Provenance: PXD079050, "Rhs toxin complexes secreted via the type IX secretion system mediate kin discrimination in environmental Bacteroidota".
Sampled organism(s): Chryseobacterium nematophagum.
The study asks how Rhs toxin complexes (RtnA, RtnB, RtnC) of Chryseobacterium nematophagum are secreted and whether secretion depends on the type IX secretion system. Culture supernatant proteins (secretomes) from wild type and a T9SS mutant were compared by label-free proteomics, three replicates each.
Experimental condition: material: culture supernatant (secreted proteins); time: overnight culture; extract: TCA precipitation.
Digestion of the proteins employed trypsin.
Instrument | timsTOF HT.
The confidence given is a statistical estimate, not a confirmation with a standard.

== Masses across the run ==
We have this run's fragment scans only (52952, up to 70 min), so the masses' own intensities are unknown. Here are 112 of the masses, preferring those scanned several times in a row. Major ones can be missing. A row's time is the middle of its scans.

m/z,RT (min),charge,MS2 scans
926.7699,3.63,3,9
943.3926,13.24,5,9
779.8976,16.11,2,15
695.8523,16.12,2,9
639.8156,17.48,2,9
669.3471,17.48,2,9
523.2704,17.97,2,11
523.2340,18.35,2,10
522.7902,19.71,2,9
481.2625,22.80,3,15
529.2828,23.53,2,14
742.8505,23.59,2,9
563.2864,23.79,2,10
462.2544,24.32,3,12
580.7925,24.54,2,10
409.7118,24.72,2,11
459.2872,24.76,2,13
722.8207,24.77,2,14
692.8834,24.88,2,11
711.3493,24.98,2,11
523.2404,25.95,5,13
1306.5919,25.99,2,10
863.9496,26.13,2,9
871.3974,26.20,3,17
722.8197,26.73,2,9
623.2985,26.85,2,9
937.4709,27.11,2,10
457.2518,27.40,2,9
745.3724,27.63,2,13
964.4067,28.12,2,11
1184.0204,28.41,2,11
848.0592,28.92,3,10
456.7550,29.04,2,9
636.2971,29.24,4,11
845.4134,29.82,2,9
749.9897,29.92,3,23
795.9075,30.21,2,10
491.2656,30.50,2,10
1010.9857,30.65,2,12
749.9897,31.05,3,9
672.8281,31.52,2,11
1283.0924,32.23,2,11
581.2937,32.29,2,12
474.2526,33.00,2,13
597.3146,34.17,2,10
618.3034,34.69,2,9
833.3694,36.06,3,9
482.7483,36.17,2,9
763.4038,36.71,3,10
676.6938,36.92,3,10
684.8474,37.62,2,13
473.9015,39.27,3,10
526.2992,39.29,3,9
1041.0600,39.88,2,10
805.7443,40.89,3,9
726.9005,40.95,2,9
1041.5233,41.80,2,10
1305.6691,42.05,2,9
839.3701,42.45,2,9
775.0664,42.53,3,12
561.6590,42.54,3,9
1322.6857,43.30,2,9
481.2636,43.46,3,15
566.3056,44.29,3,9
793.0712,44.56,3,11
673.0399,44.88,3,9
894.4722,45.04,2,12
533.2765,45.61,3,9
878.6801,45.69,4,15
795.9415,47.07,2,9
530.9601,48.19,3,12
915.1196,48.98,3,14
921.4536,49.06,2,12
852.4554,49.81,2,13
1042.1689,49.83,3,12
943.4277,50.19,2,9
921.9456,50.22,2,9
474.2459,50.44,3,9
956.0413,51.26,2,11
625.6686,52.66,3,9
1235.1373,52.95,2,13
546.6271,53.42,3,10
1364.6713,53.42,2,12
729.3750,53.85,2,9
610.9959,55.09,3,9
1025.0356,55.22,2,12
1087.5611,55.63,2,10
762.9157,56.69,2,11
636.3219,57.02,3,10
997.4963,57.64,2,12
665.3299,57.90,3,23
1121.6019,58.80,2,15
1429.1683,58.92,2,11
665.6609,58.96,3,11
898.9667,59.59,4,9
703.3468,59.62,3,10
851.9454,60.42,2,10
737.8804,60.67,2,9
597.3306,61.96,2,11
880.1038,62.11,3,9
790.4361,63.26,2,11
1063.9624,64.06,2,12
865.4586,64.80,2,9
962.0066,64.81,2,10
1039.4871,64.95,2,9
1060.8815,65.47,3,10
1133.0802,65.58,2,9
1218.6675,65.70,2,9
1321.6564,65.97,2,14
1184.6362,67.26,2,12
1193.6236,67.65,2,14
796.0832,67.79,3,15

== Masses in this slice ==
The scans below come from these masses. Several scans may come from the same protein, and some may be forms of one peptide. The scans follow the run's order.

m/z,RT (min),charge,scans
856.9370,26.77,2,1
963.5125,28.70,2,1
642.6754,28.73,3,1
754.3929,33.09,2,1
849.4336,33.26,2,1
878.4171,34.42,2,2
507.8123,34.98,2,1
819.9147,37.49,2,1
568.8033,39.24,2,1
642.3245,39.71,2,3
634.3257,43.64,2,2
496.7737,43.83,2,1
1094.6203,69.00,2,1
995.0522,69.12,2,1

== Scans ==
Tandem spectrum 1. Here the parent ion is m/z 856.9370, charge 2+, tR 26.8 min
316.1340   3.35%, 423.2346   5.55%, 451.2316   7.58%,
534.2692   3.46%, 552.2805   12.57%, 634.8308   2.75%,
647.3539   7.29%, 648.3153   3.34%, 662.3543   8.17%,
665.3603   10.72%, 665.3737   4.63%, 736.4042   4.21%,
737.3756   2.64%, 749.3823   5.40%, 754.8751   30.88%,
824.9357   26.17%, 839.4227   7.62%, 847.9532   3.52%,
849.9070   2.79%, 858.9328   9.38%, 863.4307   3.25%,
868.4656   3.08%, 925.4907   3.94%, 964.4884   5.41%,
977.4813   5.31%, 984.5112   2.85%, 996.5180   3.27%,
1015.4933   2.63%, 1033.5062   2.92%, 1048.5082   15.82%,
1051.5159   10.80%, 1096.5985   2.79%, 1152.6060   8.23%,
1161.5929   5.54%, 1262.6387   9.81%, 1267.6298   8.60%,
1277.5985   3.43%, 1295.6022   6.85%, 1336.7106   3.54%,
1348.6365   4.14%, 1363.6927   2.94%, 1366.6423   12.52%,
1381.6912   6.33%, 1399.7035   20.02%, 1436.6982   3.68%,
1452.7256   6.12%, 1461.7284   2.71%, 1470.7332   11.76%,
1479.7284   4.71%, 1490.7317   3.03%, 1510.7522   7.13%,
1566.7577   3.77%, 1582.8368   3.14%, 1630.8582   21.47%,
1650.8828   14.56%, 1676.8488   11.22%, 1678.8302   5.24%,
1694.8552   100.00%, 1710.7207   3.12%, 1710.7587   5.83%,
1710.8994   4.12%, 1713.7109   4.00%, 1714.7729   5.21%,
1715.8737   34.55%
Candidate: ELAHTIANNSPM[Oxidation]AISK
Est. probability: 99%
Protein: Enoyl-CoA hydratase (D1632_00905, A0A3M7LGB2)
Ions assigned:
662.3543: y6
749.3823: y7
863.4307: y8
977.4813: y9
1048.5082: y10
1161.5929: y11
1262.6387: y12
1399.7035: y13
1470.7332: y14
451.2316: b4
552.2805: b5
665.3603: b6
736.4042: b7
964.4884: b9
1051.5159: b10
1295.6022: b12
648.3153: b12++
1366.6423: b13
1479.7284: b14
1566.7577: b15
984.5112: y10-CH4SO
1381.6912: y13-H2O
1452.7256: y14-H2O
534.2692: b5-H2O
647.3539: b6-H2O
1033.5062: b10-H2O
1277.5985: b12-H2O
1348.6365: b13-H2O
1461.7284: b14-H2O
423.2346: a4
824.9357: precursor-CH4SO++
316.1340: int PM[Oxidation]A

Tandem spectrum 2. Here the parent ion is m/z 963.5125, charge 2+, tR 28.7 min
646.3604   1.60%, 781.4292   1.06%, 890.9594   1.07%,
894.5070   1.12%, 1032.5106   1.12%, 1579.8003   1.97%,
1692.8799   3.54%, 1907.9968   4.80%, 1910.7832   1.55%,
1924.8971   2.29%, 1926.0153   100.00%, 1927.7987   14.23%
Candidate: TKELAHTIANNSPMAISK
Est. probability: 90%
Protein: Enoyl-CoA hydratase (D1632_00905, A0A3M7LGB2)
Ions assigned:
646.3604: y6
1032.5106: y10
781.4292: b7
894.5070: b8
1579.8003: b15
1692.8799: b16
1926.0153: precursor

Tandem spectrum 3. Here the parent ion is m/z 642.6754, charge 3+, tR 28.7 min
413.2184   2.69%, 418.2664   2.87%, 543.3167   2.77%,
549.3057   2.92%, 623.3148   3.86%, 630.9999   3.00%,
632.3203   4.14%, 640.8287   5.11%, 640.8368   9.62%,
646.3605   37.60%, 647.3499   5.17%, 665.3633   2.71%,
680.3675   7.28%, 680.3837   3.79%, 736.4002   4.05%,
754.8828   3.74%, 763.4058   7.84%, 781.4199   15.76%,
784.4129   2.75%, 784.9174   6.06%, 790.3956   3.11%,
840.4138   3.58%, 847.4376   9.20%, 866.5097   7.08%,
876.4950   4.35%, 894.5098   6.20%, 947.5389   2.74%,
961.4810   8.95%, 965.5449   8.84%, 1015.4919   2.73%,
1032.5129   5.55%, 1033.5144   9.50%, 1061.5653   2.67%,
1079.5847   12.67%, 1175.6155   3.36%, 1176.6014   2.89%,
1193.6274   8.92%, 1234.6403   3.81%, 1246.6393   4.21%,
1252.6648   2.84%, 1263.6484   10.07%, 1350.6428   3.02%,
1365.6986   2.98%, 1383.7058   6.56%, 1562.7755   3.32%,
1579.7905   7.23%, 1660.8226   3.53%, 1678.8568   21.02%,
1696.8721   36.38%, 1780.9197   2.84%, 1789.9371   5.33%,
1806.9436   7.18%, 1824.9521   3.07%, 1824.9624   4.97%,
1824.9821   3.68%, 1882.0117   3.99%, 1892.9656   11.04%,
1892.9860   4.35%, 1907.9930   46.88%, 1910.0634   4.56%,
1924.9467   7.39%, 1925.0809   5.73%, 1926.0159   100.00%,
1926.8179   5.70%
The same neutral mass as scan 2, at another charge and at about the same time. Shared peaks include scan 2's b7, b8, b15, y6 and y10.
Candidate: TKELAHTIANNSPMAISK
Est. probability: 99%
Protein: Enoyl-CoA hydratase (D1632_00905, A0A3M7LGB2)
Ions assigned:
418.2664: y4
549.3057: y5
646.3605: y6
847.4376: y8
961.4810: y9
1032.5129: y10
1246.6393: y12
1383.7058: y13
784.4129: y15++
1696.8721: y16
1824.9624: y17
543.3167: b5
680.3675: b6
781.4199: b7
894.5098: b8
965.5449: b9
1079.5847: b10
1193.6274: b11
640.8368: b12++
754.8828: b14++
1579.7905: b15
790.3956: b15++
1015.4919: y10-NH3
1365.6986: y13-H2O
1678.8568: y16-H2O
840.4138: y16-NH3++
1806.9436: y17-H2O
763.4058: b7-H2O
876.4950: b8-H2O
947.5389: b9-H2O
1061.5653: b10-H2O
1175.6155: b11-H2O
1176.6014: b11-NH3
1263.6484: b12-NH3
632.3203: b12-NH3++
1562.7755: b15-NH3
866.5097: a8
1926.0159: precursor

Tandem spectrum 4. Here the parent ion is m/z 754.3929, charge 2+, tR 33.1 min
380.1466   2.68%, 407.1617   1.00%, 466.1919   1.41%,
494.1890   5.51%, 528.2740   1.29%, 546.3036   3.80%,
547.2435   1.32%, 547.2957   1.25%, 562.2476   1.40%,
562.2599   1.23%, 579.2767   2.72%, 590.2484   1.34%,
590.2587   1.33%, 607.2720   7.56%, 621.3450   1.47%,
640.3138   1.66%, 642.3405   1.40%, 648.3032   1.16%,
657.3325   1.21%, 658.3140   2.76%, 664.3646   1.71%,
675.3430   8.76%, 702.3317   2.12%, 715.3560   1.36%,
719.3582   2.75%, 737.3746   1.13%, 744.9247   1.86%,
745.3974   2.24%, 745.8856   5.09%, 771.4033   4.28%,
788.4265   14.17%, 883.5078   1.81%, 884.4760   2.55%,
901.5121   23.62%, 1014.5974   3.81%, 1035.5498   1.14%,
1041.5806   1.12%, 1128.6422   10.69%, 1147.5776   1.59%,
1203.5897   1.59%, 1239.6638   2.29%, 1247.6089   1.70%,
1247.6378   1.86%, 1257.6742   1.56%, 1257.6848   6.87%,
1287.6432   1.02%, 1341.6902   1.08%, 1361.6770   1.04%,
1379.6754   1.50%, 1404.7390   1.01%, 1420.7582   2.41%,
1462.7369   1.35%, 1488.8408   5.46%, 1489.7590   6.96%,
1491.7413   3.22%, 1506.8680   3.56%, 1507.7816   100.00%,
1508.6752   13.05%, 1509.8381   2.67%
Candidate: SYENILLERENK
Est. probability: 99%
Protein: Enoyl-CoA hydratase (D1632_00905, A0A3M7LGB2)
Ions assigned:
546.3036: y4
675.3430: y5
788.4265: y6
901.5121: y7
1014.5974: y8
1128.6422: y9
1257.6848: y10
1420.7582: y11
380.1466: b3
494.1890: b4
607.2720: b5
1247.6378: b10
1361.6770: b11
657.3325: y5-H2O
658.3140: y5-NH3
771.4033: y6-NH3
883.5078: y7-H2O
884.4760: y7-NH3
1239.6638: y10-H2O
590.2484: b5-NH3
466.1919: a4
579.2767: a5
745.3974: precursor-H2O++
745.8856: precursor-NH3++
1507.7816: precursor

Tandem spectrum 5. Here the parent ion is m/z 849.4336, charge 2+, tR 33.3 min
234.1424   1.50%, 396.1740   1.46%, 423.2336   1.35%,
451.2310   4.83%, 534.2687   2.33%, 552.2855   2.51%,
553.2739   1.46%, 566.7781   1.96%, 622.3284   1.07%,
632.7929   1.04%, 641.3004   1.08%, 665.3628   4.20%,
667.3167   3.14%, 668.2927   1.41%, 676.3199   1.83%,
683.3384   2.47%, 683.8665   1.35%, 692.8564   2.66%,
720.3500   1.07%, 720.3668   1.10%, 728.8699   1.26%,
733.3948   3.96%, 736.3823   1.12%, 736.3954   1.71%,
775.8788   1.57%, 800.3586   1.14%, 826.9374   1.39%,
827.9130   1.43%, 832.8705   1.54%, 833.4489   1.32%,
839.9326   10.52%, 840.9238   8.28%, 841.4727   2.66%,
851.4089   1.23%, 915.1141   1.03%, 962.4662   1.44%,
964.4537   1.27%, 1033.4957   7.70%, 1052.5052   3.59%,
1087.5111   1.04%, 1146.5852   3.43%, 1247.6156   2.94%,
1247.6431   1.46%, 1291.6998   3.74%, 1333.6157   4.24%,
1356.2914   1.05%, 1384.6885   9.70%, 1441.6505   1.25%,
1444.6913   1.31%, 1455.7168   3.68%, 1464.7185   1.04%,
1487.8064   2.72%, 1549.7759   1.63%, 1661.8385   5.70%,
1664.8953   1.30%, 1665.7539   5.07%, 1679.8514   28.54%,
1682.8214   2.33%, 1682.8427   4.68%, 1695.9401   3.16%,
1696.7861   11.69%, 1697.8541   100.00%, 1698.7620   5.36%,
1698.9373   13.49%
Compared with scan 1, this peptide measures about 15.01 Da lighter. Recurring here: scan 1's b4, b5, b6 and b7. Shifted by that mass: scan 1's b14 to 1464.7185, y9 to 962.4662, y10 to 1033.4957, y11 to 1146.5852, y12 to 1247.6431.
Candidate: ELAHTIANN[Deamidated]SPMAISK
Est. probability: 60%
Also possible: ELAHTIAN[Deamidated]NSPMAISK (confidence 40%)
Protein: Enoyl-CoA hydratase (D1632_00905, A0A3M7LGB2)
Ions assigned, taking the likeliest candidate:
234.1424: y2
733.3948: y7
962.4662: y9
1033.4957: y10
1146.5852: y11
1247.6431: y12
1384.6885: y13
692.8564: y13++
1455.7168: y14
451.2310: b4
552.2855: b5
665.3628: b6
736.3954: b7
1052.5052: b10
676.3199: b13++
1464.7185: b14
534.2687: b5-H2O
566.7781: b11-NH3++
1333.6157: b13-H2O
667.3167: b13-H2O++
423.2336: a4
840.9238: precursor-NH3++
1697.8541: precursor

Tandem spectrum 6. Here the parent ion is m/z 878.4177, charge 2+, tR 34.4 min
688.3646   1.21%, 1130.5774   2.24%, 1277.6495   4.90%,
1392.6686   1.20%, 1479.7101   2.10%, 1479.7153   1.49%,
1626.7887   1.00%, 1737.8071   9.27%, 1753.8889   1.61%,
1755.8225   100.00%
Candidate: EFSDFGQEKAEELAR
Est. probability: 90%
Protein: Enoyl-CoA hydratase (D1632_00905, A0A3M7LGB2)
Ions assigned:
688.3646: y6
1130.5774: y10
1277.6495: y11
1392.6686: y12
1479.7101: y13
1626.7887: y14
1755.8225: precursor

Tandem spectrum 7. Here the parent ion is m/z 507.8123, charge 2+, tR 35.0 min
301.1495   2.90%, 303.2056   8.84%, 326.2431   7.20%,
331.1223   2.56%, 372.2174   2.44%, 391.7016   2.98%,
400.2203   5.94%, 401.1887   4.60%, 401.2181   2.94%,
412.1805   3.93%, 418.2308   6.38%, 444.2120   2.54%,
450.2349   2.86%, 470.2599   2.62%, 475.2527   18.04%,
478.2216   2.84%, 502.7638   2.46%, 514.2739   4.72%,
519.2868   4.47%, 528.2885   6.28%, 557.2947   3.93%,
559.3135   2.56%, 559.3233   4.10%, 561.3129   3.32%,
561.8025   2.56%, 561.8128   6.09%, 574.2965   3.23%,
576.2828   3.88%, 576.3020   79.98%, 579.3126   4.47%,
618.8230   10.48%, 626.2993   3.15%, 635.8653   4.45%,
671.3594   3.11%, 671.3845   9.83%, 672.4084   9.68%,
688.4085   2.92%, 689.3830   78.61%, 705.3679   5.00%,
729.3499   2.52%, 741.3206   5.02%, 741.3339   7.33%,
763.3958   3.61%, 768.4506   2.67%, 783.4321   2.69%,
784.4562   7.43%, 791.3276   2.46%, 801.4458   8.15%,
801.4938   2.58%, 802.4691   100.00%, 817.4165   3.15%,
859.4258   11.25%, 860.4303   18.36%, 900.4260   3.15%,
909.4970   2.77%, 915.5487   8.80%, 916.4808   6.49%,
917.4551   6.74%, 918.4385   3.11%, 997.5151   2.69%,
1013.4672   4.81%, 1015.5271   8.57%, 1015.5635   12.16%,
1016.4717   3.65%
Candidate: VIIITGN[Deamidated]GVK
Est. probability: 98%
Protein: Enoyl-CoA hydratase (D1632_00905, A0A3M7LGB2)
Ions assigned:
303.2056: y3
418.2308: y4
475.2527: y5
576.3020: y6
689.3830: y7
802.4691: y8
915.5487: y9
326.2431: b3
400.2203: y4-H2O
671.3845: y7-H2O
784.4562: y8-H2O

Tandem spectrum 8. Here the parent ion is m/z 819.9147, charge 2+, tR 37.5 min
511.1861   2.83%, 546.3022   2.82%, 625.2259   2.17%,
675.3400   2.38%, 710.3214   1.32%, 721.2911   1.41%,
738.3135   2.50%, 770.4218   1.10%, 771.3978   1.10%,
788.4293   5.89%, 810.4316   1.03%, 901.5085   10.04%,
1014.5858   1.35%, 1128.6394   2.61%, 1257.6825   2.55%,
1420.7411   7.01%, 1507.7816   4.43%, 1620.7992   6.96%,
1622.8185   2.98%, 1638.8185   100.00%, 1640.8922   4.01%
Against scan 4, this peptide measures about 131.04 Da heavier. Recurring here: scan 4's y4, y5, y6, y7, y8, y9, y10 and y11. Moved by the same mass: scan 4's b3 to 511.1861 (b4 here), b4 to 625.2259 (b5 here), b5 to 738.3135 (b6 here).
Candidate: MSYENILLERENK
Est. probability: 99%
Protein: Enoyl-CoA hydratase (D1632_00905, A0A3M7LGB2)
Ions assigned:
546.3022: y4
675.3400: y5
788.4293: y6
901.5085: y7
1014.5858: y8
1128.6394: y9
1257.6825: y10
1420.7411: y11
1507.7816: y12
511.1861: b4
625.2259: b5
738.3135: b6
770.4218: y6-H2O
771.3978: y6-NH3
721.2911: b6-NH3
710.3214: a6
1638.8185: precursor

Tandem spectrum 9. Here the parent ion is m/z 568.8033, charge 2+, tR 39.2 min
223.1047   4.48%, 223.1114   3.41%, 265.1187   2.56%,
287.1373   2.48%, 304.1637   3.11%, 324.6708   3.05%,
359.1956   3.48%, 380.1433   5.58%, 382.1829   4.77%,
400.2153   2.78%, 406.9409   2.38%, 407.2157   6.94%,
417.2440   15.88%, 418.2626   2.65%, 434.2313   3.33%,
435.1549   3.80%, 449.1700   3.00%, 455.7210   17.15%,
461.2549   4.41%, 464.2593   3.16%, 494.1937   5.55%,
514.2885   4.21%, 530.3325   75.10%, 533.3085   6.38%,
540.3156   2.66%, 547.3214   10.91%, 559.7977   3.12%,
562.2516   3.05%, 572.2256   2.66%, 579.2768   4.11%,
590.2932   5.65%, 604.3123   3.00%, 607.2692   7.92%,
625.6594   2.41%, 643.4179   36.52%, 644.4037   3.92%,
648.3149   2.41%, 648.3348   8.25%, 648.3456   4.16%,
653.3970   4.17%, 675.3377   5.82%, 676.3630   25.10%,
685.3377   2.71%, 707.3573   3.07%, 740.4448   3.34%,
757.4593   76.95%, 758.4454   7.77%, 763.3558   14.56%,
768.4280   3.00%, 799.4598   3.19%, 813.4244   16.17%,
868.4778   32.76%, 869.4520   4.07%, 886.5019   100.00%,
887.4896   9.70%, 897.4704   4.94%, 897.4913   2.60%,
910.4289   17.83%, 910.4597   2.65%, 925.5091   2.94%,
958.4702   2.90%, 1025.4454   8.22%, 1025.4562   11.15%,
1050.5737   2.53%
Compared with scan 4, the neutral mass is about 371.18 Da lighter. The peaks in common include that scan's b3, b4 and b5. Shifted by that mass: scan 4's y5 to 304.1637 (y2 here), y6 to 417.2440 (y3 here), y7 to 530.3325 (y4 here), y8 to 643.4179 (y5 here), y9 to 757.4593 (y6 here).
Candidate: SYENILLER
Est. probability: 99%
Protein: Enoyl-CoA hydratase (D1632_00905, A0A3M7LGB2)
Ions assigned:
304.1637: y2
417.2440: y3
530.3325: y4
643.4179: y5
757.4593: y6
886.5019: y7
380.1433: b3
494.1937: b4
607.2692: b5
287.1373: y2-NH3
400.2153: y3-NH3
740.4448: y6-NH3
868.4778: y7-H2O
223.1047: a2
579.2768: a5
559.7977: precursor-H2O++

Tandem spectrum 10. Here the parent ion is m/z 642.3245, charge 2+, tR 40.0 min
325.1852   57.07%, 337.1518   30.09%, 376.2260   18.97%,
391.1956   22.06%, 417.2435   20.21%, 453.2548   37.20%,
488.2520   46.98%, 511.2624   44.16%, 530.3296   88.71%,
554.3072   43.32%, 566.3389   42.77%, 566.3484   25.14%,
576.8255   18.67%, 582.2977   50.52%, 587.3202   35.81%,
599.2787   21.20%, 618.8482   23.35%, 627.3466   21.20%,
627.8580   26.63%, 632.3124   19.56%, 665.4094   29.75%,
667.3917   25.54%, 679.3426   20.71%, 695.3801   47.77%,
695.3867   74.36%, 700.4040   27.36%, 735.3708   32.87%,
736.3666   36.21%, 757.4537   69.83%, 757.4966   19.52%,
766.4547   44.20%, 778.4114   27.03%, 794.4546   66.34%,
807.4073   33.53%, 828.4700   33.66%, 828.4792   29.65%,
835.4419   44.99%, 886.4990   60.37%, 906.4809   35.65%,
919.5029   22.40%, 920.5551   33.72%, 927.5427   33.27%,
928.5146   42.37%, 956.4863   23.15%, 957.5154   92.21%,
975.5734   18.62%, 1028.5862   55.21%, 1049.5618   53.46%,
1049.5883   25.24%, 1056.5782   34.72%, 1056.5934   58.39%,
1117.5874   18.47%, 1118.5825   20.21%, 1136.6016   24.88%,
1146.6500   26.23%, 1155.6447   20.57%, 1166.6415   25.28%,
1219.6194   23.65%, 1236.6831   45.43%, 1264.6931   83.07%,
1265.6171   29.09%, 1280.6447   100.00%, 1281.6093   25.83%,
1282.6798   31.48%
Relative to scan 9, the neutral mass is about 147.04 Da heavier. Recurring here: scan 9's y3, y4, y6 and y7.
Candidate: M[Oxidation]SYENILLER
Est. probability: 90%
Protein: Enoyl-CoA hydratase (D1632_00905, A0A3M7LGB2)
Ions assigned:
417.2435: y3
530.3296: y4
757.4537: y6
886.4990: y7
1049.5618: y8
1136.6016: y9
1118.5825: y9-H2O

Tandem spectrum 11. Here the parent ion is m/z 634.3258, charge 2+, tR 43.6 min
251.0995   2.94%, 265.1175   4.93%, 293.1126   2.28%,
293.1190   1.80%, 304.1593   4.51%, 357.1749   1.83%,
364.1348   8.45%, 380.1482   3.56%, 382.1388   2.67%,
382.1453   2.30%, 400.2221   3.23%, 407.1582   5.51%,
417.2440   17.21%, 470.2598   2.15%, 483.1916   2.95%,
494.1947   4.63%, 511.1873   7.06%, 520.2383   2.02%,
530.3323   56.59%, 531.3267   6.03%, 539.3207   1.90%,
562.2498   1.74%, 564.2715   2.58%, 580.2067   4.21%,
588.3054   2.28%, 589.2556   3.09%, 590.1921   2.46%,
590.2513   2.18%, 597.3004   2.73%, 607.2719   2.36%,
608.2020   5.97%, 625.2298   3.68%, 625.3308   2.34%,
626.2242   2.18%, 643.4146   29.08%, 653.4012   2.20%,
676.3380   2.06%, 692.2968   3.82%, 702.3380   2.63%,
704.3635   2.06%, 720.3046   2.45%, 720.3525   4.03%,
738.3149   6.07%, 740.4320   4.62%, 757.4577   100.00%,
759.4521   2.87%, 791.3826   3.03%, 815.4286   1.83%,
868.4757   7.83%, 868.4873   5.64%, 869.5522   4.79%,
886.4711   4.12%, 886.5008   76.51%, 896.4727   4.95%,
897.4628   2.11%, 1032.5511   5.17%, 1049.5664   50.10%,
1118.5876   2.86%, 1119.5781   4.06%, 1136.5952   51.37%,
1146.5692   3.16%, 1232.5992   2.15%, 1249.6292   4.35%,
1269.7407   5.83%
Relative to scan 10, this peptide measures about 16.00 Da lighter. Recurring here: that scan's y3, y4, y6, y7, y8 and y9.
Candidate: MSYENILLER
Est. probability: 99%
Protein: Enoyl-CoA hydratase (D1632_00905, A0A3M7LGB2)
Ions assigned:
304.1593: y2
417.2440: y3
530.3323: y4
643.4146: y5
757.4577: y6
886.5008: y7
1049.5664: y8
1136.5952: y9
382.1453: b3
511.1873: b4
625.2298: b5
738.3149: b6
400.2221: y3-NH3
740.4320: y6-NH3
868.4873: y7-H2O
1118.5876: y9-H2O
1119.5781: y9-NH3
364.1348: b3-H2O
608.2020: b5-NH3
720.3046: b6-H2O
483.1916: a4
265.1175: int YE-CO
293.1126: int YE
357.1749: int ENI
380.1482: int SYE
407.1582: int YEN
470.2598: int ENIL
520.2383: int YENI

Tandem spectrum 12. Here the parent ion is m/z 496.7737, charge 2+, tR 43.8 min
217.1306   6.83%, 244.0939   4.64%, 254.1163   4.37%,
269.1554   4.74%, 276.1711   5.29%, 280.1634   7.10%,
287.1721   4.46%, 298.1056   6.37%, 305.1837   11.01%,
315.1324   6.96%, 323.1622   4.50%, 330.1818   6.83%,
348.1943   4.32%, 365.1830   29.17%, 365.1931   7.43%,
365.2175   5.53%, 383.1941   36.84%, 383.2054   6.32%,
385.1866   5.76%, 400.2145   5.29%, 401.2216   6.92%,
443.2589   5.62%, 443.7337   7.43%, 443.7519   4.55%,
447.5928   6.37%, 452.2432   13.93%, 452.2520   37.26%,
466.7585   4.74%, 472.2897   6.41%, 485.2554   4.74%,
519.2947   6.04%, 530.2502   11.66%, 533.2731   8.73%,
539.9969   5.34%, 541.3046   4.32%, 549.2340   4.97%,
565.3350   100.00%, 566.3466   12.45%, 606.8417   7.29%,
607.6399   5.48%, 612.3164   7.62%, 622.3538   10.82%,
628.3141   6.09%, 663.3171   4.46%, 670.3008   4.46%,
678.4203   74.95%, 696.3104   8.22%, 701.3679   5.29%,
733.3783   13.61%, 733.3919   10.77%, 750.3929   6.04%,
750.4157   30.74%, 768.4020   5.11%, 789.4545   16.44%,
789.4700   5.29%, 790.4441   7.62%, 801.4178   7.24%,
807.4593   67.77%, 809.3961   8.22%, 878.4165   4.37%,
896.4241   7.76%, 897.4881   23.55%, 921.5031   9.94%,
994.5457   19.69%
Candidate: ANEIIFSAK
Est. probability: 99%
Protein: Enoyl-CoA hydratase (D1632_00905, A0A3M7LGB2)
Ions assigned:
305.1837: y3
452.2520: y4
565.3350: y5
678.4203: y6
807.4593: y7
921.5031: y8
315.1324: b3
541.3046: b5
287.1721: y3-H2O
789.4545: y7-H2O
790.4441: y7-NH3
298.1056: b3-NH3
244.0939: int NE
330.1818: int IFS-H2O
348.1943: int IFS

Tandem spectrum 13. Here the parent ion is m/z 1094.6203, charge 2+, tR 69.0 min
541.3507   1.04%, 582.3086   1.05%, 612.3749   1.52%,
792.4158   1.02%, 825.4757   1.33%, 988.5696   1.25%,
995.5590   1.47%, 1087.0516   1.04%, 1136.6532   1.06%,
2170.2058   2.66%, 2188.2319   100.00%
Candidate: AKEIGLVNEVFPIEELLFK
Est. probability: 60%
Also possible: something else (confidence 40%)
Protein: Enoyl-CoA hydratase (D1632_00905, A0A3M7LGB2), if the peptide is right
Ions assigned:
988.5696: y8
612.3749: b6
825.4757: b8
2188.2319: precursor

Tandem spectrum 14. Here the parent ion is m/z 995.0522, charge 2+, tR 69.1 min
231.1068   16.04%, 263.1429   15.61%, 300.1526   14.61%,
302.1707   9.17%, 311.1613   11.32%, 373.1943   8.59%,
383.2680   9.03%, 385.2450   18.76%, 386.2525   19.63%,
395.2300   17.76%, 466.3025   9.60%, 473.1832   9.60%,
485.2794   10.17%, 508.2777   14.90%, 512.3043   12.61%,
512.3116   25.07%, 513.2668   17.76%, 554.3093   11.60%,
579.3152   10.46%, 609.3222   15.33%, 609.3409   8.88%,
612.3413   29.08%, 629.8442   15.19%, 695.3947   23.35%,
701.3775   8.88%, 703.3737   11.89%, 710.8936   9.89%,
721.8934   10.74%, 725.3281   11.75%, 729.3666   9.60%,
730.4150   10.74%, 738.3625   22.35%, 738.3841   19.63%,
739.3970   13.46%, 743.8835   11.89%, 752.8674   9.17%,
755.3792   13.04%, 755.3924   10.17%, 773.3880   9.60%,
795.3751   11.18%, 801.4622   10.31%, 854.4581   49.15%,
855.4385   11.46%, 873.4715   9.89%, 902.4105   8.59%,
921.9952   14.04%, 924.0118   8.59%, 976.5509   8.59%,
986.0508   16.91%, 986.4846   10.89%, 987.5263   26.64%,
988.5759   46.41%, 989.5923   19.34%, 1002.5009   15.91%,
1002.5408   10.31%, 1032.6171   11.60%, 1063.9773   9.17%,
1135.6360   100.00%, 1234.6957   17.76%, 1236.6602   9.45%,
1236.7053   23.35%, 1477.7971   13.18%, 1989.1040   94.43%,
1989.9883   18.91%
Candidate: EIGLVNEVFPIEELLFK
Est. probability: 90%
Protein: Enoyl-CoA hydratase (D1632_00905, A0A3M7LGB2)
Ions assigned:
988.5759: y8
1135.6360: y9
1234.6957: y10
1477.7971: y12
739.3970: y12++
300.1526: b3
512.3043: b5
755.3924: b7
854.4581: b8
609.3409: y10-NH3++
395.2300: b4-H2O
609.3222: b6-NH3
738.3625: b7-NH3
986.0508: precursor-H2O++
695.3947: int PIEELL

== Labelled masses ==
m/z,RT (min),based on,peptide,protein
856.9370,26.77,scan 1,ELAHTIANNSPM[Oxidation]AISK,Enoyl-CoA hydratase (A0A3M7LGB2)
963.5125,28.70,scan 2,TKELAHTIANNSPMAISK,Enoyl-CoA hydratase (A0A3M7LGB2)
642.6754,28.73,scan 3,TKELAHTIANNSPMAISK,Enoyl-CoA hydratase (A0A3M7LGB2)
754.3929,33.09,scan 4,SYENILLERENK,Enoyl-CoA hydratase (A0A3M7LGB2)
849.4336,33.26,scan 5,ELAHTIANN[Deamidated]SPMAISK (site uncertain),Enoyl-CoA hydratase (A0A3M7LGB2)
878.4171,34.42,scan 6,EFSDFGQEKAEELAR,Enoyl-CoA hydratase (A0A3M7LGB2)
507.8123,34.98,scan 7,VIIITGN[Deamidated]GVK,Enoyl-CoA hydratase (A0A3M7LGB2)
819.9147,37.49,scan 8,MSYENILLERENK,Enoyl-CoA hydratase (A0A3M7LGB2)
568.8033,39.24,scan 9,SYENILLER,Enoyl-CoA hydratase (A0A3M7LGB2)
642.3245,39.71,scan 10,M[Oxidation]SYENILLER,Enoyl-CoA hydratase (A0A3M7LGB2)
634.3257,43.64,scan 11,MSYENILLER,Enoyl-CoA hydratase (A0A3M7LGB2)
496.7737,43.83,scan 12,ANEIIFSAK,Enoyl-CoA hydratase (A0A3M7LGB2)
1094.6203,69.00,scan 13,AKEIGLVNEVFPIEELLFK (uncertain),"Enoyl-CoA hydratase (A0A3M7LGB2), if the peptide is right"
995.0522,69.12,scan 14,EIGLVNEVFPIEELLFK,Enoyl-CoA hydratase (A0A3M7LGB2)

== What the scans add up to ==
- Scans 1, 2, 3, 4, 5, 6, 7, 8, 9, 10, 11, 12 and 14: 10 peptides of Enoyl-CoA hydratase (D1632_00905, A0A3M7LGB2). These scans cover residues 1-13, 51-60, 70-84, 159-167 and 176-210 of its 255 residues. Scan 13 may belong here too.